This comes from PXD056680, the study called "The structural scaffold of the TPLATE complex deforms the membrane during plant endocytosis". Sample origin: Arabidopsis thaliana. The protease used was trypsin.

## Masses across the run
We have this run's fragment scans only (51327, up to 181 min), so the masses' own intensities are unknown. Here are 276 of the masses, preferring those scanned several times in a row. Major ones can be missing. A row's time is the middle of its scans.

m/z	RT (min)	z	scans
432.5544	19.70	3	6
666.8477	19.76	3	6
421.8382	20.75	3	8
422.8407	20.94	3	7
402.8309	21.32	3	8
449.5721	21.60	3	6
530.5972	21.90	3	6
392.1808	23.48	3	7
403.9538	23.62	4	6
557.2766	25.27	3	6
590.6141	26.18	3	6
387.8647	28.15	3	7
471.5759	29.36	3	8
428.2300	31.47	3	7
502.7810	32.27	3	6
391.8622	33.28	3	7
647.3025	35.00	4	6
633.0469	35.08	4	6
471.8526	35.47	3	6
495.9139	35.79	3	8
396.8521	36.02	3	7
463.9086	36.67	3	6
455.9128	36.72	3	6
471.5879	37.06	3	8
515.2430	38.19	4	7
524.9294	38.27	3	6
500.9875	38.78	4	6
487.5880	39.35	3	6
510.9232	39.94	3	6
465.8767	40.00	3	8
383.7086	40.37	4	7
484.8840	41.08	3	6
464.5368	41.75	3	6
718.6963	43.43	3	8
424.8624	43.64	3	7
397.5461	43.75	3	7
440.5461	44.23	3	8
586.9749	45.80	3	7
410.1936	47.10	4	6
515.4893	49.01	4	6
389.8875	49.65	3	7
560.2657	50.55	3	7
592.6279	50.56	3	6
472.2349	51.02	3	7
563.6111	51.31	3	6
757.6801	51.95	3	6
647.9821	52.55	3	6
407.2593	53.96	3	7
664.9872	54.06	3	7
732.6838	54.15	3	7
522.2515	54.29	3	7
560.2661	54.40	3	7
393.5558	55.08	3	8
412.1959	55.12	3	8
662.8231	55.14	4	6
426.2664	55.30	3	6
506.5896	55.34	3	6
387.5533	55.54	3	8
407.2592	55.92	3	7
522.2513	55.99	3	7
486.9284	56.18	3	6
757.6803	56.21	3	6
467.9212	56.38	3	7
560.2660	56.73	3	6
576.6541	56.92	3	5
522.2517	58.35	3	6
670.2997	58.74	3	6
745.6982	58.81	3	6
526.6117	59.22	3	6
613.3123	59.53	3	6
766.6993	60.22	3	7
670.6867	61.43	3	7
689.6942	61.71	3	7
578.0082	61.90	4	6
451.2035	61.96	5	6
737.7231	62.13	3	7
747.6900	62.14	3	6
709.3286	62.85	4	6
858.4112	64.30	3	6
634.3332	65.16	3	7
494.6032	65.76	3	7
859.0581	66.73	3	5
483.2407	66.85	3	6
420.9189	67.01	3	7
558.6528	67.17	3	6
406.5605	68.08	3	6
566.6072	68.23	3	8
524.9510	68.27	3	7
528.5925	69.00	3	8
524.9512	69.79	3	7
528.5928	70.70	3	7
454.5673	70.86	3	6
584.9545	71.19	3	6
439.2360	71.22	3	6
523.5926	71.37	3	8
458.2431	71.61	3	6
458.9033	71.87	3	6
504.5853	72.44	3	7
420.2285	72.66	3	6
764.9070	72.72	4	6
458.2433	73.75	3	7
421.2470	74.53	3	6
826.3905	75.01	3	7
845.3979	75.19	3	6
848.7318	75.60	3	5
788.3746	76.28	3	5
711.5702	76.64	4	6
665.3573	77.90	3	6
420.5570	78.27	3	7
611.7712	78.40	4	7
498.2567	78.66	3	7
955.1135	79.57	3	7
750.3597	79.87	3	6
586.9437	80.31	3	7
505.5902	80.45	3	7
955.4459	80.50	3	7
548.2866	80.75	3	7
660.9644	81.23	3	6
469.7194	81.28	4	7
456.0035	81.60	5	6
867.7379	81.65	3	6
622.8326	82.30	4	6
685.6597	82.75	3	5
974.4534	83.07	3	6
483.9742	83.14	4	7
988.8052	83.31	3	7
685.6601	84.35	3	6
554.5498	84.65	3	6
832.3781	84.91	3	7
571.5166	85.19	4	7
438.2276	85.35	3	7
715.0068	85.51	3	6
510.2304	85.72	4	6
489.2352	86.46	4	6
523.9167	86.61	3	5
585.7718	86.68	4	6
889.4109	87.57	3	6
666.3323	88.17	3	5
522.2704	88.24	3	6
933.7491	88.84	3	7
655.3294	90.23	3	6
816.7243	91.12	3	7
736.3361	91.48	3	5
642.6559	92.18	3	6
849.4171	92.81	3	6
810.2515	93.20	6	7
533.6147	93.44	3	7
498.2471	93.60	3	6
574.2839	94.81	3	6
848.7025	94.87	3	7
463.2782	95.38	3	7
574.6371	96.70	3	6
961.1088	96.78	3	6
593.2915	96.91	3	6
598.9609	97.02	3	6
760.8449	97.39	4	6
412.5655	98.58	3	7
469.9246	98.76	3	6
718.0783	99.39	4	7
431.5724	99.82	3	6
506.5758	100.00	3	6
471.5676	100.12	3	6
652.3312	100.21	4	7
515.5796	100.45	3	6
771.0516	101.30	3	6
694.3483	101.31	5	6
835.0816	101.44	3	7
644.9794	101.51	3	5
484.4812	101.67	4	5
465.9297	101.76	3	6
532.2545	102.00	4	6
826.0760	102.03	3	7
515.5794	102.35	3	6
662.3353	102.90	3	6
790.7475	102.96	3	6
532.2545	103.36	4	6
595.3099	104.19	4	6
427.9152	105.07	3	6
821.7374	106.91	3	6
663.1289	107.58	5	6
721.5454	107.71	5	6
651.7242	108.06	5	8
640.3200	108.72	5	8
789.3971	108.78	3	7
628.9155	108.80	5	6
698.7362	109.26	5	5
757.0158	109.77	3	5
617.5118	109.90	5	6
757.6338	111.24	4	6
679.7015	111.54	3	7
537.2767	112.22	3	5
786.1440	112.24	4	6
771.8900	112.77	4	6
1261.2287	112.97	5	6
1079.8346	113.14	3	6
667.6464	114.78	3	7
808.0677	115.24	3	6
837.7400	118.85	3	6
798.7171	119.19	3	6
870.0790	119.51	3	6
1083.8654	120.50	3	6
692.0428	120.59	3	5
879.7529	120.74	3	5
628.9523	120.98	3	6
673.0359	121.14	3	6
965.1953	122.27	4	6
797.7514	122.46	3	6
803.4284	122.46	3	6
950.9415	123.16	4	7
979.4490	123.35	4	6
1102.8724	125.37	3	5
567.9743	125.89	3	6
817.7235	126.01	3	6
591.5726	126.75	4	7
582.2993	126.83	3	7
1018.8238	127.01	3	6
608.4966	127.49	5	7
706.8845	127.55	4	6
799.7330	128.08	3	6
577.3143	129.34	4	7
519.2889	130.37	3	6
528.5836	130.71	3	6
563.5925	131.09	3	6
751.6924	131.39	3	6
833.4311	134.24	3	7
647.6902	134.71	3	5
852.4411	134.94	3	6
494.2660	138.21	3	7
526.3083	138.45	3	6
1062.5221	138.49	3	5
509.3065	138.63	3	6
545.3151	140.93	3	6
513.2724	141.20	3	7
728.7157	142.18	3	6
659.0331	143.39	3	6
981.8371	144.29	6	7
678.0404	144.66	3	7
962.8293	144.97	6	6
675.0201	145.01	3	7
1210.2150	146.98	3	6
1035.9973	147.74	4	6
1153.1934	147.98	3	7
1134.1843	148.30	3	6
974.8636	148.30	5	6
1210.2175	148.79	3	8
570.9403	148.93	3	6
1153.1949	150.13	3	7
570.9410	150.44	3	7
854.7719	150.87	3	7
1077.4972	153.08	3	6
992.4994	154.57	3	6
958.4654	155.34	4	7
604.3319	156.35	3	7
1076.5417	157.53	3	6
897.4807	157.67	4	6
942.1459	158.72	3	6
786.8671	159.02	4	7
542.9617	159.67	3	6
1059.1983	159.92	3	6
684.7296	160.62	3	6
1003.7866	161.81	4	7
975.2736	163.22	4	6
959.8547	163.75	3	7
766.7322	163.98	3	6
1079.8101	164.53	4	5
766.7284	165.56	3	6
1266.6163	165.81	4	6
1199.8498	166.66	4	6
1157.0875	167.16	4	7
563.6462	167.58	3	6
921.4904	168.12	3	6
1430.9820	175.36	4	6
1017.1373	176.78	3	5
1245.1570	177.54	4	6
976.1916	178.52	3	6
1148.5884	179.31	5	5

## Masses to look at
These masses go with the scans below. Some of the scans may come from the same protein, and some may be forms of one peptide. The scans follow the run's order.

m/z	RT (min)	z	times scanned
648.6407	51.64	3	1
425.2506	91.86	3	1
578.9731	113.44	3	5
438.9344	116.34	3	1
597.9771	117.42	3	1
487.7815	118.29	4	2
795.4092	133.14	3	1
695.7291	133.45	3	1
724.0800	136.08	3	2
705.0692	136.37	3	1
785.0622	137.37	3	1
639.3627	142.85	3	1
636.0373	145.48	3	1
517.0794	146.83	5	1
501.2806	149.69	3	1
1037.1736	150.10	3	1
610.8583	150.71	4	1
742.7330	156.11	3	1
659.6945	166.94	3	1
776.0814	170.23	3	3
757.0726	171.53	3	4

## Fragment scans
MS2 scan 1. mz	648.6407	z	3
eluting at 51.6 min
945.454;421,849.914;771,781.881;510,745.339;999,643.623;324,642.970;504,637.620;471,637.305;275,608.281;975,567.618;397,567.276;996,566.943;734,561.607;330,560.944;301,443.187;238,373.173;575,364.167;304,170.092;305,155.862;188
Peak annotations:
| m/z | ion |
|---|---|
| 608.28 | y5+ |
| 745.34 | y6+ +H |
| 373.17 | y6++ |
| 945.45 | y8+ +SI |
| 849.91 | y15++ |
| 566.94 | y15+++ |
| 364.17 | y6-H2O++ |
| 567.28 | y15+++ isotope |
Call: NMHDSTLSLSIHTTC[Carbamidomethyl]AR
Match confidence: 0.90
From: Phosphatidylinositol 3-and 4-kinase family protein with FAT domain-containing protein (TRA1A, F4IPJ1)

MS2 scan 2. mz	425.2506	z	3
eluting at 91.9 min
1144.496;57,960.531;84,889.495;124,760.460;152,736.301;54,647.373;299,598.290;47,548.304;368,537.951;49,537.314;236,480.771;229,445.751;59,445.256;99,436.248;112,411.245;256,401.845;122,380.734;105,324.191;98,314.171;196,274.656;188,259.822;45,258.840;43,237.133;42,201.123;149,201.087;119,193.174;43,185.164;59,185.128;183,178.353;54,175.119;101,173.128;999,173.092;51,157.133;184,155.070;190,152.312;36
Peak annotations:
| m/z | ion |
|---|---|
| 175.12 | y1+ +R |
| 411.25 | y3+ +HV |
| 548.30 | y4+ +H |
| 274.66 | y4++ |
| 647.37 | y5+ +V |
| 324.19 | y5++ |
| 760.46 | y6+ +I |
| 380.73 | y6++ |
| 889.50 | y7+ +E |
| 445.26 | y7++ |
| 960.53 | y8+ +A |
| 480.77 | y8++ |
| 537.31 | y9++ +L |
| 201.12 | b2+ +SL |
| 436.25 | y7-H2O++ |
| 173.13 | a2+ |
| 157.13 | int. LA-CO |
| 173.09 | int. AE-CO |
| 185.13 | int. LA |
| 201.09 | int. AE |
| 237.13 | int. VH |
| 314.17 | int. LAE |
Call: SLLAEIVHHVR
Match confidence: 0.99
From: Phosphatidylinositol 3-and 4-kinase family protein with FAT domain-containing protein (TRA1A, F4IPJ1)

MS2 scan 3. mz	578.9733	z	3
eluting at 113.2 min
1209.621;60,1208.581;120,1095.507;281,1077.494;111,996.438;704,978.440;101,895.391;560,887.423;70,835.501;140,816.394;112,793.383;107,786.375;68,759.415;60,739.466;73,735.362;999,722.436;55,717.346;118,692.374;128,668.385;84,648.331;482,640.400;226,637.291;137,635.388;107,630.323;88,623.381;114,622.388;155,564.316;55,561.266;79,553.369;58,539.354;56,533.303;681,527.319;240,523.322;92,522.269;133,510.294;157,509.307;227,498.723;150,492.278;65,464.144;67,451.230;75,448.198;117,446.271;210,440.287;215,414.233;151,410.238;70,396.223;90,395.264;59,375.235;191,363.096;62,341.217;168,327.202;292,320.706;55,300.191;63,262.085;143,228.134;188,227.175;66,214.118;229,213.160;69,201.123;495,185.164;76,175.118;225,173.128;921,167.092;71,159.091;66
Peak annotations:
| m/z | ion |
|---|---|
| 175.12 | y1+ +R |
| 375.24 | y3+ +SI |
| 446.27 | y4+ +A |
| 533.30 | y5+ +S |
| 648.33 | y6+ +D |
| 735.36 | y7+ +S |
| 895.39 | y8+ +C[Carbamidomethyl] |
| 448.20 | y8++ |
| 996.44 | y9+ +T |
| 498.72 | y9++ |
| 1095.51 | y10+ +V |
| 1208.58 | y11+ +L |
| 201.12 | b2+ +SI |
| 300.19 | b3+ +V |
| 414.23 | b4+ +N |
| 527.32 | b5+ +L |
| 640.40 | b6+ +L |
| 739.47 | b7+ +V |
| 630.32 | y6-H2O+ |
| 717.35 | y7-H2O+ |
| 1077.49 | y10-H2O+ |
| 396.22 | b4-H2O+ |
| 509.31 | b5-H2O+ |
| 510.29 | b5-NH3+ |
| 622.39 | b6-H2O+ |
| 722.44 | b7-NH3+ |
| 173.13 | a2+ |
| 185.16 | int. IV-CO |
| 213.16 | int. IV |
| 214.12 | int. VN |
| 227.18 | int. LL |
| 262.09 | int. TC[Carbamidomethyl] |
| 341.22 | int. NLL |
| 363.10 | int. C[Carbamidomethyl]SD |
| 464.14 | int. TC[Carbamidomethyl]SD |
Call: SIVNLLVTC[Carbamidomethyl]SDSASIR
Match confidence: 0.99
From: Phosphatidylinositol 3-and 4-kinase family protein with FAT domain-containing protein (TRA1A, F4IPJ1)
Probably mixed in: VQVLIDIC[Carbamidomethyl]GVDYPSR, 3+, precursor 578.64. Ions: b2+ 228.13, b3+ 327.20, b4+ 440.29, y4+ 522.27, b5+ 553.37, y5+ 637.29, y7+ 793.38

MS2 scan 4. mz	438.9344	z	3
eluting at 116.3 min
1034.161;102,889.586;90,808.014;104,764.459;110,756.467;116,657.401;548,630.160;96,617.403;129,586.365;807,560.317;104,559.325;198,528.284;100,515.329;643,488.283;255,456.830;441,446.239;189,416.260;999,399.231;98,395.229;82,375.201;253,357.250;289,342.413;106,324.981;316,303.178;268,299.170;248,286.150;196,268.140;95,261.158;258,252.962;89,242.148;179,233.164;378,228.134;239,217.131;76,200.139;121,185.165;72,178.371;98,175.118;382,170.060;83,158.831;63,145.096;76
Peak annotations:
| m/z | ion |
|---|---|
| 175.12 | y1+ +R |
| 303.18 | y2+ +Q |
| 416.26 | y3+ +I |
| 515.33 | y4+ +V |
| 586.37 | y5+ +A |
| 657.40 | y6+ +A |
| 756.47 | y7+ +V |
| 261.16 | b2+ +FI |
| 375.20 | b3+ +N |
| 488.28 | b4+ +L |
| 559.33 | b5+ +A |
| 286.15 | y2-NH3+ |
| 399.23 | y3-NH3+ |
| 233.16 | a2+ |
| 200.14 | int. IN-CO |
| 228.13 | int. IN |
| 242.15 | int. IQ |
| 299.17 | int. NLA |
Call: FINLAVAAVIQR
Match confidence: 0.99
From: Phosphatidylinositol 3-and 4-kinase family protein with FAT domain-containing protein (TRA1A, F4IPJ1)

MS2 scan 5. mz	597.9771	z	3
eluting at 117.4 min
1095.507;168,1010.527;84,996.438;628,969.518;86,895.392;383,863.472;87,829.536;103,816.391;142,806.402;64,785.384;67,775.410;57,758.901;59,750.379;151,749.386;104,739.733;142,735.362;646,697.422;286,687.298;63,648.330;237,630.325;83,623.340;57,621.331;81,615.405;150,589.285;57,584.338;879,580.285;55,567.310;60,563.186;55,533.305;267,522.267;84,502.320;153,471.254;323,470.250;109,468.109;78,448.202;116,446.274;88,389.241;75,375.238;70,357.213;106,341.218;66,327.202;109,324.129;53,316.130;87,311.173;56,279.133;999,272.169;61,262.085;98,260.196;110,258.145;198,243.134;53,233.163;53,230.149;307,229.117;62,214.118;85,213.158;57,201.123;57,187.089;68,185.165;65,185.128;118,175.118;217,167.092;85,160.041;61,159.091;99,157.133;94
Peak annotations:
| m/z | ion |
|---|---|
| 175.12 | y1+ +R |
| 375.24 | y3+ +SI |
| 446.27 | y4+ +A |
| 533.31 | y5+ +S |
| 648.33 | y6+ +D |
| 735.36 | y7+ +S |
| 895.39 | y8+ +C[Carbamidomethyl] |
| 448.20 | y8++ |
| 996.44 | y9+ +T |
| 1095.51 | y10+ +V |
| 258.15 | b2+ +[Carbamidomethyl]-SI |
| 357.21 | b3+ +V |
| 471.25 | b4+ +N |
| 584.34 | b5+ +L |
| 697.42 | b6+ +L |
| 630.33 | y6-H2O+ |
| 758.90 | y14-H2O++ |
| 567.31 | b5-NH3+ |
| 230.15 | a2+ |
| 185.17 | int. IV-CO |
| 201.12 | int. VT |
| 213.16 | int. IV |
| 214.12 | int. VN |
| 262.09 | int. TC[Carbamidomethyl] |
| 327.20 | int. IVN |
| 341.22 | int. NLL |
Call: [Carbamidomethyl]-SIVNLLVTC[Carbamidomethyl]SDSASIR
Match confidence: 0.35
From: Phosphatidylinositol 3-and 4-kinase family protein with FAT domain-containing protein (TRA1A, F4IPJ1), if the peptide is right

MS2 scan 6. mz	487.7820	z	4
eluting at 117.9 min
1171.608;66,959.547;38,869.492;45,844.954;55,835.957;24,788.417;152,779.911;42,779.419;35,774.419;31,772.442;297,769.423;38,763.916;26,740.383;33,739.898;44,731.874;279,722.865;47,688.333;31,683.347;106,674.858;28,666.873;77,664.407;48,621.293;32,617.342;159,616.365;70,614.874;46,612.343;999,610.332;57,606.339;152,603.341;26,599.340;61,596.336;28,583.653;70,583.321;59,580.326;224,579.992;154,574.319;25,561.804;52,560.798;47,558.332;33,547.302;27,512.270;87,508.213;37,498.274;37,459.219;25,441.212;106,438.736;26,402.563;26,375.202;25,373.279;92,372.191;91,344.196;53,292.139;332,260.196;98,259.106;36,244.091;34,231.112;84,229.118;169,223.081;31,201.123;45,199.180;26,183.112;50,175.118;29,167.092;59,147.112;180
Peak annotations:
| m/z | ion |
|---|---|
| 147.11 | y1+ +K |
| 260.20 | y2+ +L |
| 373.28 | y3+ +L |
| 616.37 | y5+ +QD |
| 959.55 | y8+ +PFV |
| 558.33 | y9++ +R |
| 614.87 | y10++ +L |
| 664.41 | y11++ +V |
| 772.44 | y13++ +SE |
| 869.49 | y14++ +H[Carbamidomethyl] |
| 579.99 | y14+++ |
| 612.34 | y15+++ +P |
| 621.29 | b5+ |
| 617.34 | b10++ |
| 666.87 | b11++ +V |
| 788.42 | b13++ +QD |
| 844.95 | b14++ +L |
| 599.34 | y5-NH3+ |
| 779.42 | b13-H2O++ |
| 779.91 | b13-NH3++ |
| 835.96 | b14-H2O++ |
| 201.12 | int. EV-CO |
| 229.12 | int. EV |
| 244.09 | int. QD |
| 292.14 | int. PH[Carbamidomethyl] |
| 344.20 | int. PFV |
| 375.20 | int. FVQ |
| 508.21 | int. PH[Carbamidomethyl]SE |
| 580.33 | y14+++ isotope |
Call: LPH[Carbamidomethyl]SEVLRPFVQDLLK
Match confidence: 0.75
Close rivals: [Carbamidomethyl]-LPHSEVLRPFVQDLLK (prob. 0.10)
From: Phosphatidylinositol 3-and 4-kinase family protein with FAT domain-containing protein (TRA1A, F4IPJ1)

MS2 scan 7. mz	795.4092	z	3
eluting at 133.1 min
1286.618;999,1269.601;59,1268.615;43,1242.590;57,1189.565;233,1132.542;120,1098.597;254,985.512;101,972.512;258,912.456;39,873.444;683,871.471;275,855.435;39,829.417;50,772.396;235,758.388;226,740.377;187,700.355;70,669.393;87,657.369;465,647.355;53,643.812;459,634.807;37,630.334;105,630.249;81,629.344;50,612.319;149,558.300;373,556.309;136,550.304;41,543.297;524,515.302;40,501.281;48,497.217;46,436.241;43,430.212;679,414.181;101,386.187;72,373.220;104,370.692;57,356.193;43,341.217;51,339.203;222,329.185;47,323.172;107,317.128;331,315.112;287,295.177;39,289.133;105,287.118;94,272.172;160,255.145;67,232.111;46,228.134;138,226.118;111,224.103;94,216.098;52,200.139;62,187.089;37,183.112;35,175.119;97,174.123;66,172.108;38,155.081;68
Peak annotations:
| m/z | ion |
|---|---|
| 175.12 | y1+ +R |
| 272.17 | y2+ +P |
| 373.22 | y3+ +T |
| 501.28 | y4+ +Q |
| 558.30 | y5+ +G |
| 657.37 | y6+ +V |
| 329.19 | y6++ |
| 772.40 | y7+ +D |
| 873.44 | y8+ +T |
| 972.51 | y9+ +V |
| 1132.54 | y10+ +C[Carbamidomethyl] |
| 1189.57 | y11+ +G |
| 1286.62 | y12+ +P |
| 643.81 | y12++ |
| 700.36 | y13++ +L |
| 317.13 | b2+ +[Carbamidomethyl]-VC[Carbamidomethyl] |
| 430.21 | b3+ +L |
| 543.30 | b4+ +L |
| 630.33 | b5+ +S |
| 758.39 | b6+ +Q |
| 871.47 | b7+ +L |
| 985.51 | b8+ +N |
| 1098.60 | b9+ +L |
| 255.15 | y2-NH3+ |
| 356.19 | y3-NH3+ |
| 855.44 | y8-H2O+ |
| 1268.62 | y12-H2O+ |
| 1269.60 | y12-NH3+ |
| 634.81 | y12-H2O++ |
| 912.46 | y17-H2O++ |
| 612.32 | b5-H2O+ |
| 740.38 | b6-H2O+ |
| 289.13 | a2+ |
| 515.30 | a4+ |
| 155.08 | int. PG |
| 200.14 | int. LN-CO |
| 216.10 | int. SQ |
| 228.13 | int. LN |
| 315.11 | int. PGC[Carbamidomethyl] |
| 341.22 | int. LNL |
| 414.18 | int. PGC[Carbamidomethyl]V |
Call: [Carbamidomethyl]-VC[Carbamidomethyl]LLSQLNLPGC[Carbamidomethyl]VTDVGQTPR
Match confidence: 0.90
From: Phosphatidylinositol 3-and 4-kinase family protein with FAT domain-containing protein (TRA1A, F4IPJ1)

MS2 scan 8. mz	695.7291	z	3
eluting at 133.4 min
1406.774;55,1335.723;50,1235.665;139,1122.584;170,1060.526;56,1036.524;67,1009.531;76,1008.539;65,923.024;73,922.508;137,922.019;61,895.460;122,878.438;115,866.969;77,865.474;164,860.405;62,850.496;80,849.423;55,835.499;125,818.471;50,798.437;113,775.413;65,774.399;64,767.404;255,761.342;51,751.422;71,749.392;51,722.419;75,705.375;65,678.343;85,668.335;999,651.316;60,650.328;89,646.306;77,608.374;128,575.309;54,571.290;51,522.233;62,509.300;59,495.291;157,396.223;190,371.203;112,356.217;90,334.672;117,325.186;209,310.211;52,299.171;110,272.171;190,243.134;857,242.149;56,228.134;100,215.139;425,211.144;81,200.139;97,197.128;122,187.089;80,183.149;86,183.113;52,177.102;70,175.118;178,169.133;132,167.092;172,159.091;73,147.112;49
Peak annotations:
| m/z | ion |
|---|---|
| 147.11 | y1+ +K |
| 371.20 | y3+ +HS |
| 571.29 | y5+ +AE |
| 668.34 | y6+ +P |
| 334.67 | y6++ |
| 767.40 | y7+ +V |
| 895.46 | y8+ +Q |
| 1008.54 | y9+ +L |
| 1122.58 | y10+ +N |
| 1235.67 | y11+ +L |
| 865.47 | y16++ |
| 922.02 | y17++ +L |
| 243.13 | b2+ +LE |
| 356.22 | b3+ +L |
| 751.42 | b7+ |
| 850.50 | b8+ +V |
| 177.10 | y3-H2O++ |
| 650.33 | y6-H2O+ |
| 651.32 | y6-NH3+ |
| 749.39 | y7-H2O+ |
| 878.44 | y8-NH3+ |
| 215.14 | a2+ |
| 169.13 | int. PV-CO |
| 183.15 | int. LP-CO |
| 197.13 | int. PV |
| 200.14 | int. VQ-CO |
| 211.14 | int. LP |
| 228.13 | int. VQ |
| 242.15 | int. LQ |
| 299.17 | int. VQA |
| 310.21 | int. LPV |
| 325.19 | int. PVQ |
| 396.22 | int. PVQA |
| 495.29 | int. PVQAV |
| 608.37 | int. PVQAVL |
Call: LELPVQAVLNLQVPAEHSK
Match confidence: 0.99
From: a variant or close relative of Phosphatidylinositol 3-and 4-kinase family protein with FAT domain-containing protein (TRA1A, F4IPJ1)

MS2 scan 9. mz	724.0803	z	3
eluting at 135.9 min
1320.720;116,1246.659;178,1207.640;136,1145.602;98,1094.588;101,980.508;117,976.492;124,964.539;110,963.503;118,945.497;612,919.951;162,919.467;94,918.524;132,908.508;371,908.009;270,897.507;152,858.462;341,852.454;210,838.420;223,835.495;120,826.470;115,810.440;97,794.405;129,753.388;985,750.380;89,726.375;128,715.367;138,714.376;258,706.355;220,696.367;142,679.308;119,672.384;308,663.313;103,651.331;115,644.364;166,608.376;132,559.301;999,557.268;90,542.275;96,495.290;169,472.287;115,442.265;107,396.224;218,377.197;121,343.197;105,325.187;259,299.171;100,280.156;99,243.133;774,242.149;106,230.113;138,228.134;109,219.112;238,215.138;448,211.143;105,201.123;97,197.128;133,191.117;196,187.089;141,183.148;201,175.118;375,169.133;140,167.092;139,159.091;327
Peak annotations:
| m/z | ion |
|---|---|
| 557.27 | y4+ |
| 753.39 | y6+ +PV |
| 377.20 | y6++ |
| 852.45 | y7+ +V |
| 980.51 | y8+ +Q |
| 1207.64 | y10+ +NL |
| 1320.72 | y11+ +L |
| 908.01 | y16++ |
| 964.54 | y17++ +L |
| 243.13 | b2+ +LE |
| 215.14 | a2+ |
| 299.17 | int. VQA |
| 325.19 | int. PVQ |
| 396.22 | int. PVQA |
| 495.29 | int. PVQAV |
| 608.38 | int. PVQAVL |
| 908.51 | y16++ isotope |
Call: LELPVQAVLNLQVPVEH[Carbamidomethyl]SK
Match confidence: 0.30
Close rivals: LELPVQAVLNLQVPVE[Carbamidomethyl]HSK (prob. 0.05)
From: Phosphatidylinositol 3-and 4-kinase family protein with FAT domain-containing protein (TRA1A, F4IPJ1), if the peptide is right

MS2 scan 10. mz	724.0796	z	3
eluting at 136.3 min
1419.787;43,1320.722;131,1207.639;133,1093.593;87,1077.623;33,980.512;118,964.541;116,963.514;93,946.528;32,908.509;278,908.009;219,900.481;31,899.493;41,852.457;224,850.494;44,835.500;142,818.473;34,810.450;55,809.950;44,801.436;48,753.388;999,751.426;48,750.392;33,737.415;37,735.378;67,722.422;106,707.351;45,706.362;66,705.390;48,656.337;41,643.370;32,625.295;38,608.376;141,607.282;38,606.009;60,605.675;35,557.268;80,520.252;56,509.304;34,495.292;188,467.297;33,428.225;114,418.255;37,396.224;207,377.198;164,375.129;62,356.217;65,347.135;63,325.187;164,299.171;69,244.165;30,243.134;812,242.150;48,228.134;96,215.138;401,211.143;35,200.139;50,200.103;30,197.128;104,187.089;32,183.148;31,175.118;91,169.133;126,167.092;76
Peak annotations:
| m/z | ion |
|---|---|
| 428.23 | y3+ +H[Carbamidomethyl]SK |
| 557.27 | y4+ +E |
| 656.34 | y5+ +V |
| 753.39 | y6+ +P |
| 377.20 | y6++ |
| 852.46 | y7+ +V |
| 980.51 | y8+ +Q |
| 1093.59 | y9+ +L |
| 1207.64 | y10+ +N |
| 1320.72 | y11+ +L |
| 1419.79 | y12+ +V |
| 809.95 | y14++ +QA |
| 908.01 | y16++ +PV |
| 605.68 | y16+++ |
| 964.54 | y17++ +L |
| 643.37 | y17+++ |
| 243.13 | b2+ +LE |
| 356.22 | b3+ +L |
| 751.43 | b7+ |
| 850.49 | b8+ +V |
| 1077.62 | b10+ +LN |
| 735.38 | y6-H2O+ |
| 737.42 | y13-NH3++ |
| 801.44 | y14-NH3++ |
| 899.49 | y16-NH3++ |
| 215.14 | a2+ |
| 169.13 | int. PV-CO |
| 183.15 | int. LP-CO |
| 197.13 | int. PV |
| 200.10 | int. QA |
| 200.14 | int. VQ-CO |
| 211.14 | int. LP |
| 228.13 | int. VQ |
| 242.15 | int. LQ |
| 299.17 | int. VQA |
| 325.19 | int. PVQ |
| 396.22 | int. PVQA |
| 495.29 | int. PVQAV |
| 520.25 | int. PVEH[Carbamidomethyl] |
| 607.28 | int. PVEH[Carbamidomethyl]S |
| 608.38 | int. PVQAVL |
| 606.01 | y16+++ isotope |
| 810.45 | y14++ isotope |
| 908.51 | y16++ isotope |
Call: LELPVQAVLNLQVPVEH[Carbamidomethyl]SK
Match confidence: 0.70
From: Phosphatidylinositol 3-and 4-kinase family protein with FAT domain-containing protein (TRA1A, F4IPJ1), if the peptide is right

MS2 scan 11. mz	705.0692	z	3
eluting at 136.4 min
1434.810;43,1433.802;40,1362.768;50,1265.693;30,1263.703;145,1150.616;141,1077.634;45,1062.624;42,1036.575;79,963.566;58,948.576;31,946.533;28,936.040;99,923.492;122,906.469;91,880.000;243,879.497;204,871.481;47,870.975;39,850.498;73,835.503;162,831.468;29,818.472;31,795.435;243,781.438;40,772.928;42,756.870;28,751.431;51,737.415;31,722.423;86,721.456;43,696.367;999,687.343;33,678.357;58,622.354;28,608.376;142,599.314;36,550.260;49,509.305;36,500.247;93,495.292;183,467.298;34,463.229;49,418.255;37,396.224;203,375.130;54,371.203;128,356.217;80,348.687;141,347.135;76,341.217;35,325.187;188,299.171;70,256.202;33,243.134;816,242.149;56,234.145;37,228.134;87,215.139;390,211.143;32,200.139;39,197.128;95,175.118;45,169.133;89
Peak annotations:
| m/z | ion |
|---|---|
| 234.15 | y2+ +SK |
| 371.20 | y3+ +H |
| 500.25 | y4+ +E |
| 599.31 | y5+ +V |
| 696.37 | y6+ +P |
| 348.69 | y6++ |
| 795.44 | y7+ +V |
| 923.49 | y8+ +Q |
| 1036.58 | y9+ +L |
| 1150.62 | y10+ +N |
| 1263.70 | y11+ +L |
| 1362.77 | y12+ +V |
| 1433.80 | y13+ +A |
| 781.44 | y14++ +Q |
| 879.50 | y16++ +PV |
| 936.04 | y17++ +L |
| 243.13 | b2+ +LE |
| 356.22 | b3+ +L |
| 751.43 | b7+ |
| 850.50 | b8+ +V |
| 1077.63 | b10+ +LN |
| 678.36 | y6-H2O+ |
| 906.47 | y8-NH3+ |
| 772.93 | y14-NH3++ |
| 215.14 | a2+ |
| 169.13 | int. PV-CO |
| 197.13 | int. PV |
| 200.14 | int. VQ-CO |
| 211.14 | int. LP |
| 228.13 | int. VQ |
| 242.15 | int. LQ |
| 299.17 | int. VQA |
| 325.19 | int. PVQ |
| 341.22 | int. LNL |
| 396.22 | int. PVQA |
| 463.23 | int. PVEH |
| 495.29 | int. PVQAV |
| 550.26 | int. PVEHS |
| 608.38 | int. PVQAVL |
| 880.00 | y16++ isotope |
| 1434.81 | y13+ isotope |
Call: LELPVQAVLNLQVPVEHSK
Match confidence: 0.99
From: Phosphatidylinositol 3-and 4-kinase family protein with FAT domain-containing protein (TRA1A, F4IPJ1)

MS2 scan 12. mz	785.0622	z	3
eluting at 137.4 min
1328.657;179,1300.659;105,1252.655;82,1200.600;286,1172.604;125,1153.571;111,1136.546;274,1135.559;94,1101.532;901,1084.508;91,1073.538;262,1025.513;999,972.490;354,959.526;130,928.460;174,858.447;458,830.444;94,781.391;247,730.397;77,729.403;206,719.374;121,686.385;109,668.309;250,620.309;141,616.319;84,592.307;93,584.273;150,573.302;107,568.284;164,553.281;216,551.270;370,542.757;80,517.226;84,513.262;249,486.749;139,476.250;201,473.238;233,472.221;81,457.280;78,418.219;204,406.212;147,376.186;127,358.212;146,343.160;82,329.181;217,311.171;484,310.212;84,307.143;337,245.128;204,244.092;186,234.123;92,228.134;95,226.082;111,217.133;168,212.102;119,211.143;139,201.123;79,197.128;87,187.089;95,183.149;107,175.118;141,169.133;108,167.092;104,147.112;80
Peak annotations:
| m/z | ion |
|---|---|
| 147.11 | y1+ +K |
| 307.14 | y2+ +C[Carbamidomethyl] |
| 406.21 | y3+ +V |
| 553.28 | y4+ +F |
| 668.31 | y5+ +D |
| 781.39 | y6+ +L |
| 928.46 | y7+ +F |
| 1025.51 | y8+ +P |
| 513.26 | y8++ |
| 1153.57 | y9+ +Q |
| 418.22 | b3+ +NFR |
| 616.32 | b5+ +PT |
| 729.40 | b6+ +L |
| 858.45 | b7+ +E |
| 972.49 | b8+ +N |
| 486.75 | b8++ |
| 1101.53 | b9+ +E |
| 551.27 | b9++ |
| 1200.60 | b10+ +V |
| 1328.66 | b11+ +Q |
| 1135.56 | y9-H2O+ |
| 1136.55 | y9-NH3+ |
| 568.28 | y9-H2O++ |
| 1084.51 | b9-NH3+ |
| 542.76 | b9-NH3++ |
| 234.12 | a2+ |
| 1073.54 | a9+ |
| 1172.60 | a10+ |
| 1300.66 | a11+ |
| 217.13 | int. PF-CO |
| 226.08 | int. EN-H2O |
| 228.13 | int. VQ |
| 244.09 | int. EN |
| 245.13 | int. PF |
| 343.16 | int. NEV |
| 358.21 | int. PFL |
| 376.19 | int. FLD |
| 473.24 | int. PFLD |
| 620.31 | int. PFLDF |
| 719.37 | int. PFLDFV |
Call: NFRPTLENEVQPFLDFVC[Carbamidomethyl]K
Match confidence: 0.99
From: Phosphatidylinositol 3-and 4-kinase family protein with FAT domain-containing protein (TRA1A, F4IPJ1)

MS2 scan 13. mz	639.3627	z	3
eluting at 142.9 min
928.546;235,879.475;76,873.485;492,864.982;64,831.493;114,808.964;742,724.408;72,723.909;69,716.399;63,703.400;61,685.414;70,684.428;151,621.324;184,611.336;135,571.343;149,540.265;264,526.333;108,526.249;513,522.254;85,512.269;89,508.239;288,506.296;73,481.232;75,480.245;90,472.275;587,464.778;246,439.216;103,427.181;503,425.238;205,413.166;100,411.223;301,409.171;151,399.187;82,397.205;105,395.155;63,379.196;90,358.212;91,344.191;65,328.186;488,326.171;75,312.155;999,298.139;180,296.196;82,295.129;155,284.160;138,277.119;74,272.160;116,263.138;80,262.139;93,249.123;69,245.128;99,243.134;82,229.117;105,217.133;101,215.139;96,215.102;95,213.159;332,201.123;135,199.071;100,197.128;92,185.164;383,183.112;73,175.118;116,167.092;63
Peak annotations:
| m/z | ion |
|---|---|
| 262.14 | y2+ +DK |
| 472.28 | y4+ +PL |
| 571.34 | y5+ +V |
| 684.43 | y6+ +L |
| 831.49 | y7+ +F |
| 928.55 | y8+ +P |
| 464.78 | y8++ |
| 213.16 | b2+ +LV |
| 703.40 | b6+ |
| 506.30 | y9-H2O++ |
| 185.16 | a2+ |
| 326.17 | int. PLD |
| 358.21 | int. PFL |
| 425.24 | int. VPLD |
Call: LVLTFEPSTPFLVPLDK
Match confidence: 0.99
From: Phosphatidylinositol 3-and 4-kinase family protein with FAT domain-containing protein (TRA1A, F4IPJ1)

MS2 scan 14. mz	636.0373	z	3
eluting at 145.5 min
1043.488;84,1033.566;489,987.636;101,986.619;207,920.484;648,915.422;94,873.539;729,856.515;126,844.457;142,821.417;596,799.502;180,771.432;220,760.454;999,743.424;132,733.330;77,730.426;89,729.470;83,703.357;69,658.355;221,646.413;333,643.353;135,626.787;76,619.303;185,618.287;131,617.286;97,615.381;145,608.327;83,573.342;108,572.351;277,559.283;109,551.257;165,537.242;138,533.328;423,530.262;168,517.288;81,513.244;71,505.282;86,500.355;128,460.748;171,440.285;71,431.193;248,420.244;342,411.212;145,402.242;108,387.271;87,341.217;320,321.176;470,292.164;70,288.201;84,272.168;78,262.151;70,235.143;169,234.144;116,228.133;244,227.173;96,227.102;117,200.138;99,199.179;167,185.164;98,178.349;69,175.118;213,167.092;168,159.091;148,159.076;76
Peak annotations:
| m/z | ion |
|---|---|
| 234.14 | y2+ +SK |
| 321.18 | y3+ +S |
| 420.24 | y4+ +V |
| 533.33 | y5+ +L |
| 646.41 | y6+ +L |
| 760.45 | y7+ +N |
| 873.54 | y8+ +I |
| 986.62 | y9+ +L |
| 821.42 | b7+ |
| 411.21 | b7++ |
| 920.48 | b8+ +V |
| 460.75 | b8++ |
| 1033.57 | b9+ +L |
| 517.29 | b9++ |
| 743.42 | y7-NH3+ |
| 856.52 | y8-NH3+ |
| 235.14 | a2+ |
| 199.18 | int. LI-CO |
| 200.14 | int. IN-CO |
| 227.17 | int. LI |
| 228.13 | int. IN |
| 292.16 | int. YK |
| 341.22 | int. LIN |
| 431.19 | int. PFAD |
| 440.29 | int. VLIN |
| 530.26 | int. PFADV |
Call: VYKPFADVLINLLVSSK
Match confidence: 0.99
From: Phosphatidylinositol 3-and 4-kinase family protein with FAT domain-containing protein (TRA1A, F4IPJ1)

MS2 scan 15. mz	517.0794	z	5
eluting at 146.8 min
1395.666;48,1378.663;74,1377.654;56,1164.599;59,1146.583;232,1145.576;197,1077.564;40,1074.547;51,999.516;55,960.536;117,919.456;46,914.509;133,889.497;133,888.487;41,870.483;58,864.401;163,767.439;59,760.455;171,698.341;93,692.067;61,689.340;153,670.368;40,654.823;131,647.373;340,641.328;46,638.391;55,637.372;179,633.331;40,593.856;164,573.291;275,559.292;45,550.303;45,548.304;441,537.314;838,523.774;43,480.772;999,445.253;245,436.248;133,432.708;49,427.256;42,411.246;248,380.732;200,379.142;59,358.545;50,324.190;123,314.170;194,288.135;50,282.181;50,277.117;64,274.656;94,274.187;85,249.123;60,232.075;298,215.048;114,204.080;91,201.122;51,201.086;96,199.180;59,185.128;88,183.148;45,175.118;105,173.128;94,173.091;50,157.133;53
Against scan 2, this peptide measures about 1307.63 Da heavier. Shared peaks include scan 2's y5++, y6+, y6++, y7+, y7++, y8+, y8++ and y9++.
Peak annotations:
| m/z | ion |
|---|---|
| 175.12 | y1+ +R |
| 274.19 | y2+ +V |
| 411.25 | y3+ +H |
| 548.30 | y4+ +H |
| 274.66 | y4++ |
| 647.37 | y5+ +V |
| 324.19 | y5++ |
| 760.46 | y6+ +I |
| 380.73 | y6++ |
| 889.50 | y7+ +E |
| 445.25 | y7++ |
| 960.54 | y8+ +A |
| 480.77 | y8++ |
| 537.31 | y9++ +L |
| 358.55 | y9+++ |
| 593.86 | y10++ +L |
| 637.37 | y11++ +S |
| 692.07 | y18+++ |
| 232.08 | b2+ +AC[Carbamidomethyl] |
| 379.14 | b3+ +F |
| 864.40 | b7+ |
| 432.71 | b7++ |
| 1074.55 | b9+ +PL |
| 1145.58 | b10+ +A |
| 573.29 | b10++ |
| 654.82 | b11++ +Y |
| 1395.67 | b12+ +S |
| 698.34 | b12++ |
| 436.25 | y7-H2O++ |
| 1377.65 | b12-H2O+ |
| 689.34 | b12-H2O++ |
| 1077.56 | b19-NH3++ |
| 204.08 | a2+ |
| 157.13 | int. LA-CO |
| 173.09 | int. AE-CO |
| 173.13 | int. SL-CO |
| 185.13 | int. LA |
| 201.09 | int. AE |
| 201.12 | int. SL |
| 249.12 | int. FE-CO |
| 277.12 | int. FE |
| 282.18 | int. PLA |
| 314.17 | int. LAE |
| 427.26 | int. LLAE |
| 1146.58 | b10+ isotope |
| 1378.66 | b12-H2O+ isotope |
Call: AC[Carbamidomethyl]FESLRPLAYSLLAEIVHHVR
Match confidence: 0.99
From: Phosphatidylinositol 3-and 4-kinase family protein with FAT domain-containing protein (TRA1A, F4IPJ1)

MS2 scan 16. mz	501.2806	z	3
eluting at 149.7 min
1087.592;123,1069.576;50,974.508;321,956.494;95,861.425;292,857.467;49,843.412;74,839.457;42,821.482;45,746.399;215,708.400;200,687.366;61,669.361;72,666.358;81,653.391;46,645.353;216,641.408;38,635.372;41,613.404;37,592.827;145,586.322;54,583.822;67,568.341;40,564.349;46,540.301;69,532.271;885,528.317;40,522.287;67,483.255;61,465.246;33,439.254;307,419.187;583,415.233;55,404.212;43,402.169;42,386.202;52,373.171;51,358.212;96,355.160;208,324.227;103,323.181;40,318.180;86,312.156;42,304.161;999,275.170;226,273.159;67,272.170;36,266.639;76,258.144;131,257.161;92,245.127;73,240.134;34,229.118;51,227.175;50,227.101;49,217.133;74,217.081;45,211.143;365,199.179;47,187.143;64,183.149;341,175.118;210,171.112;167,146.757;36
Peak annotations:
| m/z | ion |
|---|---|
| 175.12 | y1+ +R |
| 304.16 | y2+ +E |
| 419.19 | y3+ +D |
| 532.27 | y4+ +L |
| 266.64 | y4++ |
| 645.35 | y5+ +L |
| 323.18 | y5++ |
| 746.40 | y6+ +T |
| 861.43 | y7+ +D |
| 974.51 | y8+ +I |
| 1087.59 | y9+ +L |
| 592.83 | y10++ +P |
| 666.36 | y11++ +F |
| 171.11 | b2+ +GL |
| 318.18 | b3+ +F |
| 415.23 | b4+ +P |
| 528.32 | b5+ +L |
| 857.47 | b8+ +IDT |
| 843.41 | y7-H2O+ |
| 956.49 | y8-H2O+ |
| 1069.58 | y9-H2O+ |
| 583.82 | y10-H2O++ |
| 839.46 | b8-H2O+ |
| 183.15 | int. PL-CO |
| 199.18 | int. LI-CO |
| 211.14 | int. PL |
| 217.08 | int. DT |
| 217.13 | int. FP-CO |
| 227.18 | int. LI |
| 229.12 | int. ID |
| 245.13 | int. FP |
| 324.23 | int. PLI |
| 358.21 | int. LFP |
| 439.25 | int. PLID |
| 540.30 | int. PLIDT |
Call: GLFPLIDTLLDER
Match confidence: 0.99
From: Phosphatidylinositol 3-and 4-kinase family protein with FAT domain-containing protein (TRA1A, F4IPJ1)

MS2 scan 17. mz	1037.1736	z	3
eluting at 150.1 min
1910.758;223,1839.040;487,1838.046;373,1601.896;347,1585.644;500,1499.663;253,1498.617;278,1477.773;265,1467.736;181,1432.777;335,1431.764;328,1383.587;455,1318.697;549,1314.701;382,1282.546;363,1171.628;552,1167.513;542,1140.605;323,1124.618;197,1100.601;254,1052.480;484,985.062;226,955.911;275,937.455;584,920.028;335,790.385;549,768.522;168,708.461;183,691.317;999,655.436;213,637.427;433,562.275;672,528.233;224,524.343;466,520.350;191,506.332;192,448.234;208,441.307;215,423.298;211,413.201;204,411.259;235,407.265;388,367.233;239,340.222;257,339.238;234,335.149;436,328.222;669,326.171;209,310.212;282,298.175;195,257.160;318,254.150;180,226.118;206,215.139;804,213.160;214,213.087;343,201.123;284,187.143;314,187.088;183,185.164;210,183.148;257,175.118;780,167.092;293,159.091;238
Peak annotations:
| m/z | ion |
|---|---|
| 175.12 | y1+ +R |
| 335.15 | y2+ +C[Carbamidomethyl] |
| 448.23 | y3+ +I |
| 562.28 | y4+ +N |
| 691.32 | y5+ +E |
| 790.39 | y6+ +V |
| 937.46 | y7+ +F |
| 1052.48 | y8+ +D |
| 1167.51 | y9+ +D |
| 1282.55 | y10+ +D |
| 1383.59 | y11+ +T |
| 1498.62 | y12+ +D |
| 1585.64 | y13+ +S |
| 955.91 | y16++ +PDL |
| 215.14 | b2+ +TL |
| 328.22 | b3+ +L |
| 441.31 | b4+ +I |
| 655.44 | b6+ +TI |
| 768.52 | b7+ +L |
| 310.21 | b3-H2O+ |
| 423.30 | b4-H2O+ |
| 524.34 | b5-H2O+ |
| 637.43 | b6-H2O+ |
| 187.14 | a2+ |
| 201.12 | int. LS |
| 213.09 | int. DP |
| 326.17 | int. PDL |
| 413.20 | int. PDLS |
| 528.23 | int. PDLSD |
Call: TLLITILAASSDPDLSDTDDDFVENIC[Carbamidomethyl]R
Match confidence: 0.90
From: Phosphatidylinositol 3-and 4-kinase family protein with FAT domain-containing protein (TRA1A, F4IPJ1)

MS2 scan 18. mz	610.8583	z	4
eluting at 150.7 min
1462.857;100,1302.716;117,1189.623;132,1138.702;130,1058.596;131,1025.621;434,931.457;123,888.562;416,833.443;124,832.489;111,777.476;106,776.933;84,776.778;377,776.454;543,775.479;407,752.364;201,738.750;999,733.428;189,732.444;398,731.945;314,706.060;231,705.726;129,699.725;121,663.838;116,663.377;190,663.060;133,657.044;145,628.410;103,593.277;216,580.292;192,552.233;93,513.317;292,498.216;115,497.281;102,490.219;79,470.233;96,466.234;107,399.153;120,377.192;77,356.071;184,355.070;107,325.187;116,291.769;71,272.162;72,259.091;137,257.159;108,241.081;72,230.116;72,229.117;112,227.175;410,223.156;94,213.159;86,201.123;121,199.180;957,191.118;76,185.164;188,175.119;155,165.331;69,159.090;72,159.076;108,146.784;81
Peak annotations:
| m/z | ion |
|---|---|
| 175.12 | y1+ +R |
| 628.41 | y5+ |
| 775.48 | y6+ +F |
| 888.56 | y7+ +I |
| 1025.62 | y8+ +H |
| 513.32 | y8++ |
| 1138.70 | y9+ +I |
| 731.95 | y12++ +PNL |
| 705.73 | y18+++ |
| 738.75 | y19+++ +V |
| 776.45 | y20+++ +L |
| 227.18 | b2+ +IL |
| 1189.62 | b11+ |
| 1302.72 | b12+ +L |
| 776.93 | b14++ +IH |
| 257.16 | y2-NH3+ |
| 199.18 | a2+ |
| 185.16 | int. LV-CO |
| 201.12 | int. SI |
| 213.16 | int. LV |
| 229.12 | int. VE |
| 241.08 | int. EE-H2O |
| 259.09 | int. EE |
| 325.19 | int. IPN |
| 706.06 | y18+++ isotope |
| 732.44 | y12++ isotope |
Call: ILVEEGHSIPNLIHIFQLIVR
Match confidence: 0.99
From: a variant or close relative of Phosphatidylinositol 3-and 4-kinase family protein with FAT domain-containing protein (TRA1A, F4IPJ1)

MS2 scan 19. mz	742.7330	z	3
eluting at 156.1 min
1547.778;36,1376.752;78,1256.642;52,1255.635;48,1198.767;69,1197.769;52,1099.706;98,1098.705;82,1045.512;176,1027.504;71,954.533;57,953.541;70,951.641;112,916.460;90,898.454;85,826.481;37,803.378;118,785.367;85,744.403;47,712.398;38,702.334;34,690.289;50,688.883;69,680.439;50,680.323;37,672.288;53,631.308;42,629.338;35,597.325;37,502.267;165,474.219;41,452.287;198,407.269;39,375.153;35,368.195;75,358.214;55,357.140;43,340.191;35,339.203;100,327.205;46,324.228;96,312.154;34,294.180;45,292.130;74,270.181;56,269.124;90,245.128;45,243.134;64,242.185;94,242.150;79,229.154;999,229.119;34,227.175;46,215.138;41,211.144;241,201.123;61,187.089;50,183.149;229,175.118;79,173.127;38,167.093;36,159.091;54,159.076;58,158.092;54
Peak annotations:
| m/z | ion |
|---|---|
| 229.15 | y2+ +PL |
| 680.44 | y6+ |
| 159.08 | b2+ +TG |
| 375.15 | b4+ +SE |
| 474.22 | b5+ +V |
| 690.29 | b7+ +SE |
| 803.38 | b8+ +L |
| 916.46 | b9+ +L |
| 1045.51 | b10+ +E |
| 1255.64 | b12+ +PL |
| 211.14 | y2-H2O+ |
| 339.20 | y3-H2O+ |
| 340.19 | y3-NH3+ |
| 452.29 | y4-H2O+ |
| 954.53 | y8-NH3+ |
| 357.14 | b4-H2O+ |
| 672.29 | b7-H2O+ |
| 785.37 | b8-H2O+ |
| 898.45 | b9-H2O+ |
| 1027.50 | b10-H2O+ |
| 324.23 | int. PLL |
| 502.27 | int. PLYQ |
| 712.40 | int. PLYQPL |
| 1256.64 | b12+ isotope |
Call: TGSEVSELLEPLYQPLLQPL
Match confidence: 0.99
From: a variant or close relative of Phosphatidylinositol 3-and 4-kinase family protein with FAT domain-containing protein (TRA1A, F4IPJ1)

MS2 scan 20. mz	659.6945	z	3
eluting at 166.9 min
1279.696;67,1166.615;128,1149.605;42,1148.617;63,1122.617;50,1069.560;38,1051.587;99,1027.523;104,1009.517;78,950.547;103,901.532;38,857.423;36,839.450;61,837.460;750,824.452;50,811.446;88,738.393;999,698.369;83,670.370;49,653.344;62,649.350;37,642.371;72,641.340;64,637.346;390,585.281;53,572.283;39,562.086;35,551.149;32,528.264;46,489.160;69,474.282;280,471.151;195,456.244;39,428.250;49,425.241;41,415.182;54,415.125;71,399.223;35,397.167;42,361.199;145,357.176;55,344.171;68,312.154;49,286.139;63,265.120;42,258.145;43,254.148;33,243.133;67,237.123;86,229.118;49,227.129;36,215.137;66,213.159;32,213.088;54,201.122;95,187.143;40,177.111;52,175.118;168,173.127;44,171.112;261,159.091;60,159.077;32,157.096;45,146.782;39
Peak annotations:
| m/z | ion |
|---|---|
| 175.12 | y1+ +R |
| 361.20 | y2+ +W |
| 474.28 | y3+ +L |
| 637.35 | y4+ +Y |
| 738.39 | y5+ +T |
| 837.46 | y6+ +V |
| 950.55 | y7+ +L |
| 1051.59 | y8+ +T |
| 1166.62 | y9+ +D |
| 1279.70 | y10+ +L |
| 839.45 | y14++ |
| 171.11 | b2+ +GL |
| 357.18 | b4+ +EG |
| 456.24 | b5+ +V |
| 585.28 | b6+ +E |
| 698.37 | b7+ +L |
| 811.45 | b8+ +L |
| 1027.52 | b10+ +DT |
| 344.17 | y2-NH3+ |
| 1148.62 | y9-H2O+ |
| 1149.61 | y9-NH3+ |
| 1009.52 | b10-H2O+ |
| 1122.62 | b11-H2O+ |
| 428.25 | a5+ |
| 670.37 | a7+ |
| 157.10 | int. GV |
| 173.13 | int. VT-CO |
| 187.14 | int. TL-CO |
| 201.12 | int. VT |
| 213.16 | int. LV |
| 215.14 | int. TL |
| 229.12 | int. VE |
| 243.13 | int. LE |
| 286.14 | int. EGV |
| 399.22 | int. LEGV |
| 415.18 | int. EGVE |
| 159.09 | imm. W |
Call: GLEGVELLDTLVTYLWR
Match confidence: 0.99
From: Serrate RNA effector molecule (SE, Q9ZVD0)

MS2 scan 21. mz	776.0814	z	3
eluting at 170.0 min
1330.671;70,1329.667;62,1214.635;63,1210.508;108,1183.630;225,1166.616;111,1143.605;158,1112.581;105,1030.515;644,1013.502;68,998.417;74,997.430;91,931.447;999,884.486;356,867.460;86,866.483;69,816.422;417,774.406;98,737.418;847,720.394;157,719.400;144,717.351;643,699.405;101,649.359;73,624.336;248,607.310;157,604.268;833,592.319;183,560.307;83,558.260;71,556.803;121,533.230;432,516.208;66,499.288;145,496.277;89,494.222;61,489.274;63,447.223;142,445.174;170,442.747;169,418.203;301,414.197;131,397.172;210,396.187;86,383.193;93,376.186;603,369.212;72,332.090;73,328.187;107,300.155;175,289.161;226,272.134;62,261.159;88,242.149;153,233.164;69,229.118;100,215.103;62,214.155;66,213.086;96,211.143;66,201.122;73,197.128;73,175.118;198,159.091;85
Peak annotations:
| m/z | ion |
|---|---|
| 175.12 | y1+ +R |
| 289.16 | y2+ +N |
| 418.20 | y3+ +E |
| 533.23 | y4+ +D |
| 604.27 | y5+ +A |
| 717.35 | y6+ +L |
| 816.42 | y7+ +V |
| 931.45 | y8+ +D |
| 1030.52 | y9+ +V |
| 1143.61 | y10+ +L |
| 1214.64 | y11+ +A |
| 1329.67 | y12+ +D |
| 242.15 | b2+ +QL |
| 414.20 | b3+ +D[Carbamidomethyl] |
| 624.34 | b5+ +PL |
| 737.42 | b6+ +I |
| 884.49 | b7+ +F |
| 1183.63 | b10+ +LDA |
| 272.13 | y2-NH3+ |
| 516.21 | y4-NH3+ |
| 396.19 | b3-H2O+ |
| 397.17 | b3-NH3+ |
| 494.22 | b4-NH3+ |
| 607.31 | b5-NH3+ |
| 719.40 | b6-H2O+ |
| 720.39 | b6-NH3+ |
| 866.48 | b7-H2O+ |
| 867.46 | b7-NH3+ |
| 1166.62 | b10-NH3+ |
| 214.16 | a2+ |
| 201.12 | int. LD-CO |
| 211.14 | int. PL |
| 215.10 | int. VD |
| 229.12 | int. LD |
| 233.16 | int. IF-CO |
| 261.16 | int. IF |
| 300.16 | int. LDA |
| 328.19 | int. LVD |
| 376.19 | int. FLD |
| 383.19 | int. LD[Carbamidomethyl]P |
| 447.22 | int. FLDA |
| 489.27 | int. IFLD |
| 496.28 | int. LD[Carbamidomethyl]PL |
| 699.41 | int. PLIFLD |
| 1330.67 | y12+ isotope |
Call: QLD[Carbamidomethyl]PLIFLDALVDVLADENR
Match confidence: 0.90
From: Phosphatidylinositol 3-and 4-kinase family protein with FAT domain-containing protein (TRA1A, F4IPJ1)

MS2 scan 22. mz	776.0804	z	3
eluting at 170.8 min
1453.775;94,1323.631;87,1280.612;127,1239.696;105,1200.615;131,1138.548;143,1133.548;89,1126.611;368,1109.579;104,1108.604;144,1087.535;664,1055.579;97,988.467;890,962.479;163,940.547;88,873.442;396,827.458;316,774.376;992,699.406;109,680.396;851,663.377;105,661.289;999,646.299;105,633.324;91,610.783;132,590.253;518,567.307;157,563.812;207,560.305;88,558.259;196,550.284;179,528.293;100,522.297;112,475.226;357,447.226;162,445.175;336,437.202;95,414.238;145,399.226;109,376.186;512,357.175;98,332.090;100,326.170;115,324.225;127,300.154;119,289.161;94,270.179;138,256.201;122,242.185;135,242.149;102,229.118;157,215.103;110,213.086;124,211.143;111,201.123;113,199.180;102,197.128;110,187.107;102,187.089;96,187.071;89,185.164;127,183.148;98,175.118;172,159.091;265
The same precursor as scan 21. A modification may sit on another residue here, which would move the fragments between the two sites. Shared peaks include that scan's b2+, y1+ and y2+.
Peak annotations:
| m/z | ion |
|---|---|
| 175.12 | y1+ +R |
| 289.16 | y2+ +N |
| 475.23 | y3+ +E[Carbamidomethyl] |
| 590.25 | y4+ +D |
| 661.29 | y5+ +A |
| 774.38 | y6+ +L |
| 873.44 | y7+ +V |
| 988.47 | y8+ +D |
| 1087.54 | y9+ +V |
| 1200.62 | y10+ +L |
| 242.15 | b2+ +QL |
| 357.18 | b3+ +D |
| 567.31 | b5+ +PL |
| 680.40 | b6+ +I |
| 827.46 | b7+ +F |
| 940.55 | b8+ +L |
| 1055.58 | b9+ +D |
| 1126.61 | b10+ +A |
| 1239.70 | b11+ +L |
| 1453.78 | b13+ +VD |
| 437.20 | b4-NH3+ |
| 550.28 | b5-NH3+ |
| 663.38 | b6-NH3+ |
| 1108.60 | b10-H2O+ |
| 1109.58 | b10-NH3+ |
| 183.15 | int. PL-CO |
| 187.07 | int. DA |
| 187.11 | int. VD-CO |
| 201.12 | int. LD-CO |
| 211.14 | int. PL |
| 213.09 | int. DP |
| 215.10 | int. VD |
| 229.12 | int. LD |
| 300.15 | int. LDA |
| 324.23 | int. PLI |
| 326.17 | int. LDP |
| 376.19 | int. FLD |
| 447.23 | int. FLDA |
| 699.41 | int. PLIFLD |
Call: QLDPLIFLDALVDVLADE[Carbamidomethyl]NR
Match confidence: 0.75
From: Phosphatidylinositol 3-and 4-kinase family protein with FAT domain-containing protein (TRA1A, F4IPJ1), if the peptide is right

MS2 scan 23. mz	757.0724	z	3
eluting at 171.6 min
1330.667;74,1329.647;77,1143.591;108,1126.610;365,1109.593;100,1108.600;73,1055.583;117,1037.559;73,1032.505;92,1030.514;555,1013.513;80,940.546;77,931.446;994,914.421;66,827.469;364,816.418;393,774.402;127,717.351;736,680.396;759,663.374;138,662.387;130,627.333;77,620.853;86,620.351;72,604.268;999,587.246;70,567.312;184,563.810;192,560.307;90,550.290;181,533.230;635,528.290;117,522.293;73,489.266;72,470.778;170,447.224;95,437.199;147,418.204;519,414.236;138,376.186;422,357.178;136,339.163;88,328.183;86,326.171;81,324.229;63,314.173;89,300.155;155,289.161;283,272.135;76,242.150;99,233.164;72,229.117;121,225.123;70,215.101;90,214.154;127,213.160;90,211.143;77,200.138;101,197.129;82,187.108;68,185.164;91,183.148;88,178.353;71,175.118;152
Compared with scan 21, this peptide measures about 57.03 Da lighter. Recurring here: that scan's y3+, y4+, y5+, y6+, y7+, y8+, y9+ and y10+. Shifted by that mass: that scan's b3+ to 357.18, b5+ to 567.31, b6+ to 680.40, b7+ to 827.47, b10+ to 1126.61.
Peak annotations:
| m/z | ion |
|---|---|
| 175.12 | y1+ +R |
| 289.16 | y2+ +N |
| 418.20 | y3+ +E |
| 533.23 | y4+ +D |
| 604.27 | y5+ +A |
| 717.35 | y6+ +L |
| 816.42 | y7+ +V |
| 931.45 | y8+ +D |
| 1030.51 | y9+ +V |
| 1143.59 | y10+ +L |
| 242.15 | b2+ +QL |
| 357.18 | b3+ +D |
| 567.31 | b5+ +PL |
| 680.40 | b6+ +I |
| 827.47 | b7+ +F |
| 940.55 | b8+ +L |
| 1055.58 | b9+ +D |
| 1126.61 | b10+ +A |
| 272.14 | y2-NH3+ |
| 587.25 | y5-NH3+ |
| 914.42 | y8-NH3+ |
| 225.12 | b2-NH3+ |
| 339.16 | b3-H2O+ |
| 437.20 | b4-NH3+ |
| 550.29 | b5-NH3+ |
| 662.39 | b6-H2O+ |
| 663.37 | b6-NH3+ |
| 1037.56 | b9-H2O+ |
| 1108.60 | b10-H2O+ |
| 1109.59 | b10-NH3+ |
| 214.15 | a2+ |
| 183.15 | int. PL-CO |
| 185.16 | int. LV-CO |
| 187.11 | int. VD-CO |
| 211.14 | int. PL |
| 213.16 | int. LV |
| 215.10 | int. VD |
| 229.12 | int. LD |
| 300.16 | int. LDA |
| 314.17 | int. VDV |
| 324.23 | int. PLI |
| 326.17 | int. LDP |
| 328.18 | int. LVD |
| 376.19 | int. FLD |
| 447.22 | int. FLDA |
| 489.27 | int. IFLD |
Call: QLDPLIFLDALVDVLADENR
Match confidence: 0.99
From: Phosphatidylinositol 3-and 4-kinase family protein with FAT domain-containing protein (TRA1A, F4IPJ1)

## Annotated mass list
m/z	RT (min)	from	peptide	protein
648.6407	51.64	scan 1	NMHDSTLSLSIHTTC[Carbamidomethyl]AR	TRA1A
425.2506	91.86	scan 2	SLLAEIVHHVR	TRA1A
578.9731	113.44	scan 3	SIVNLLVTC[Carbamidomethyl]SDSASIR	TRA1A
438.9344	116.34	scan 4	FINLAVAAVIQR	TRA1A
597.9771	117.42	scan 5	[Carbamidomethyl]-SIVNLLVTC[Carbamidomethyl]SDSASIR (only a guess)	TRA1A, if the peptide is right
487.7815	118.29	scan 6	LPH[Carbamidomethyl]SEVLRPFVQDLLK (site uncertain)	TRA1A
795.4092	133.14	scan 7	[Carbamidomethyl]-VC[Carbamidomethyl]LLSQLNLPGC[Carbamidomethyl]VTDVGQTPR	TRA1A
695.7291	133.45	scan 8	LELPVQAVLNLQVPAEHSK	a variant or close relative of TRA1A
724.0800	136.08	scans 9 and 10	LELPVQAVLNLQVPVEH[Carbamidomethyl]SK (uncertain)	TRA1A, if the peptide is right
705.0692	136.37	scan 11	LELPVQAVLNLQVPVEHSK	TRA1A
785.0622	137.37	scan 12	NFRPTLENEVQPFLDFVC[Carbamidomethyl]K	TRA1A
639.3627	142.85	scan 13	LVLTFEPSTPFLVPLDK	TRA1A
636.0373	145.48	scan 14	VYKPFADVLINLLVSSK	TRA1A
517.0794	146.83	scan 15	AC[Carbamidomethyl]FESLRPLAYSLLAEIVHHVR	TRA1A
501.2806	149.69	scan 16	GLFPLIDTLLDER	TRA1A
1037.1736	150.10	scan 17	TLLITILAASSDPDLSDTDDDFVENIC[Carbamidomethyl]R	TRA1A
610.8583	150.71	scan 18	ILVEEGHSIPNLIHIFQLIVR	a variant or close relative of TRA1A
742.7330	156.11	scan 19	TGSEVSELLEPLYQPLLQPL	a variant or close relative of TRA1A
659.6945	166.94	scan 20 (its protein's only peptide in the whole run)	GLEGVELLDTLVTYLWR	SE (rests on one peptide)
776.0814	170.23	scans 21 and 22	QLD[Carbamidomethyl]PLIFLDALVDVLADENR	TRA1A
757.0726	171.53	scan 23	QLDPLIFLDALVDVLADENR	TRA1A

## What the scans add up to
- Scans 1, 2, 3, 4, 6, 7, 8, 11, 12, 13, 14, 15, 16, 17, 18, 19, 21 and 23: 17 peptides of Phosphatidylinositol 3-and 4-kinase family protein with FAT domain-containing protein (TRA1A, F4IPJ1) or of its close relatives. Scans 5, 9, 10 and 22 may belong here too.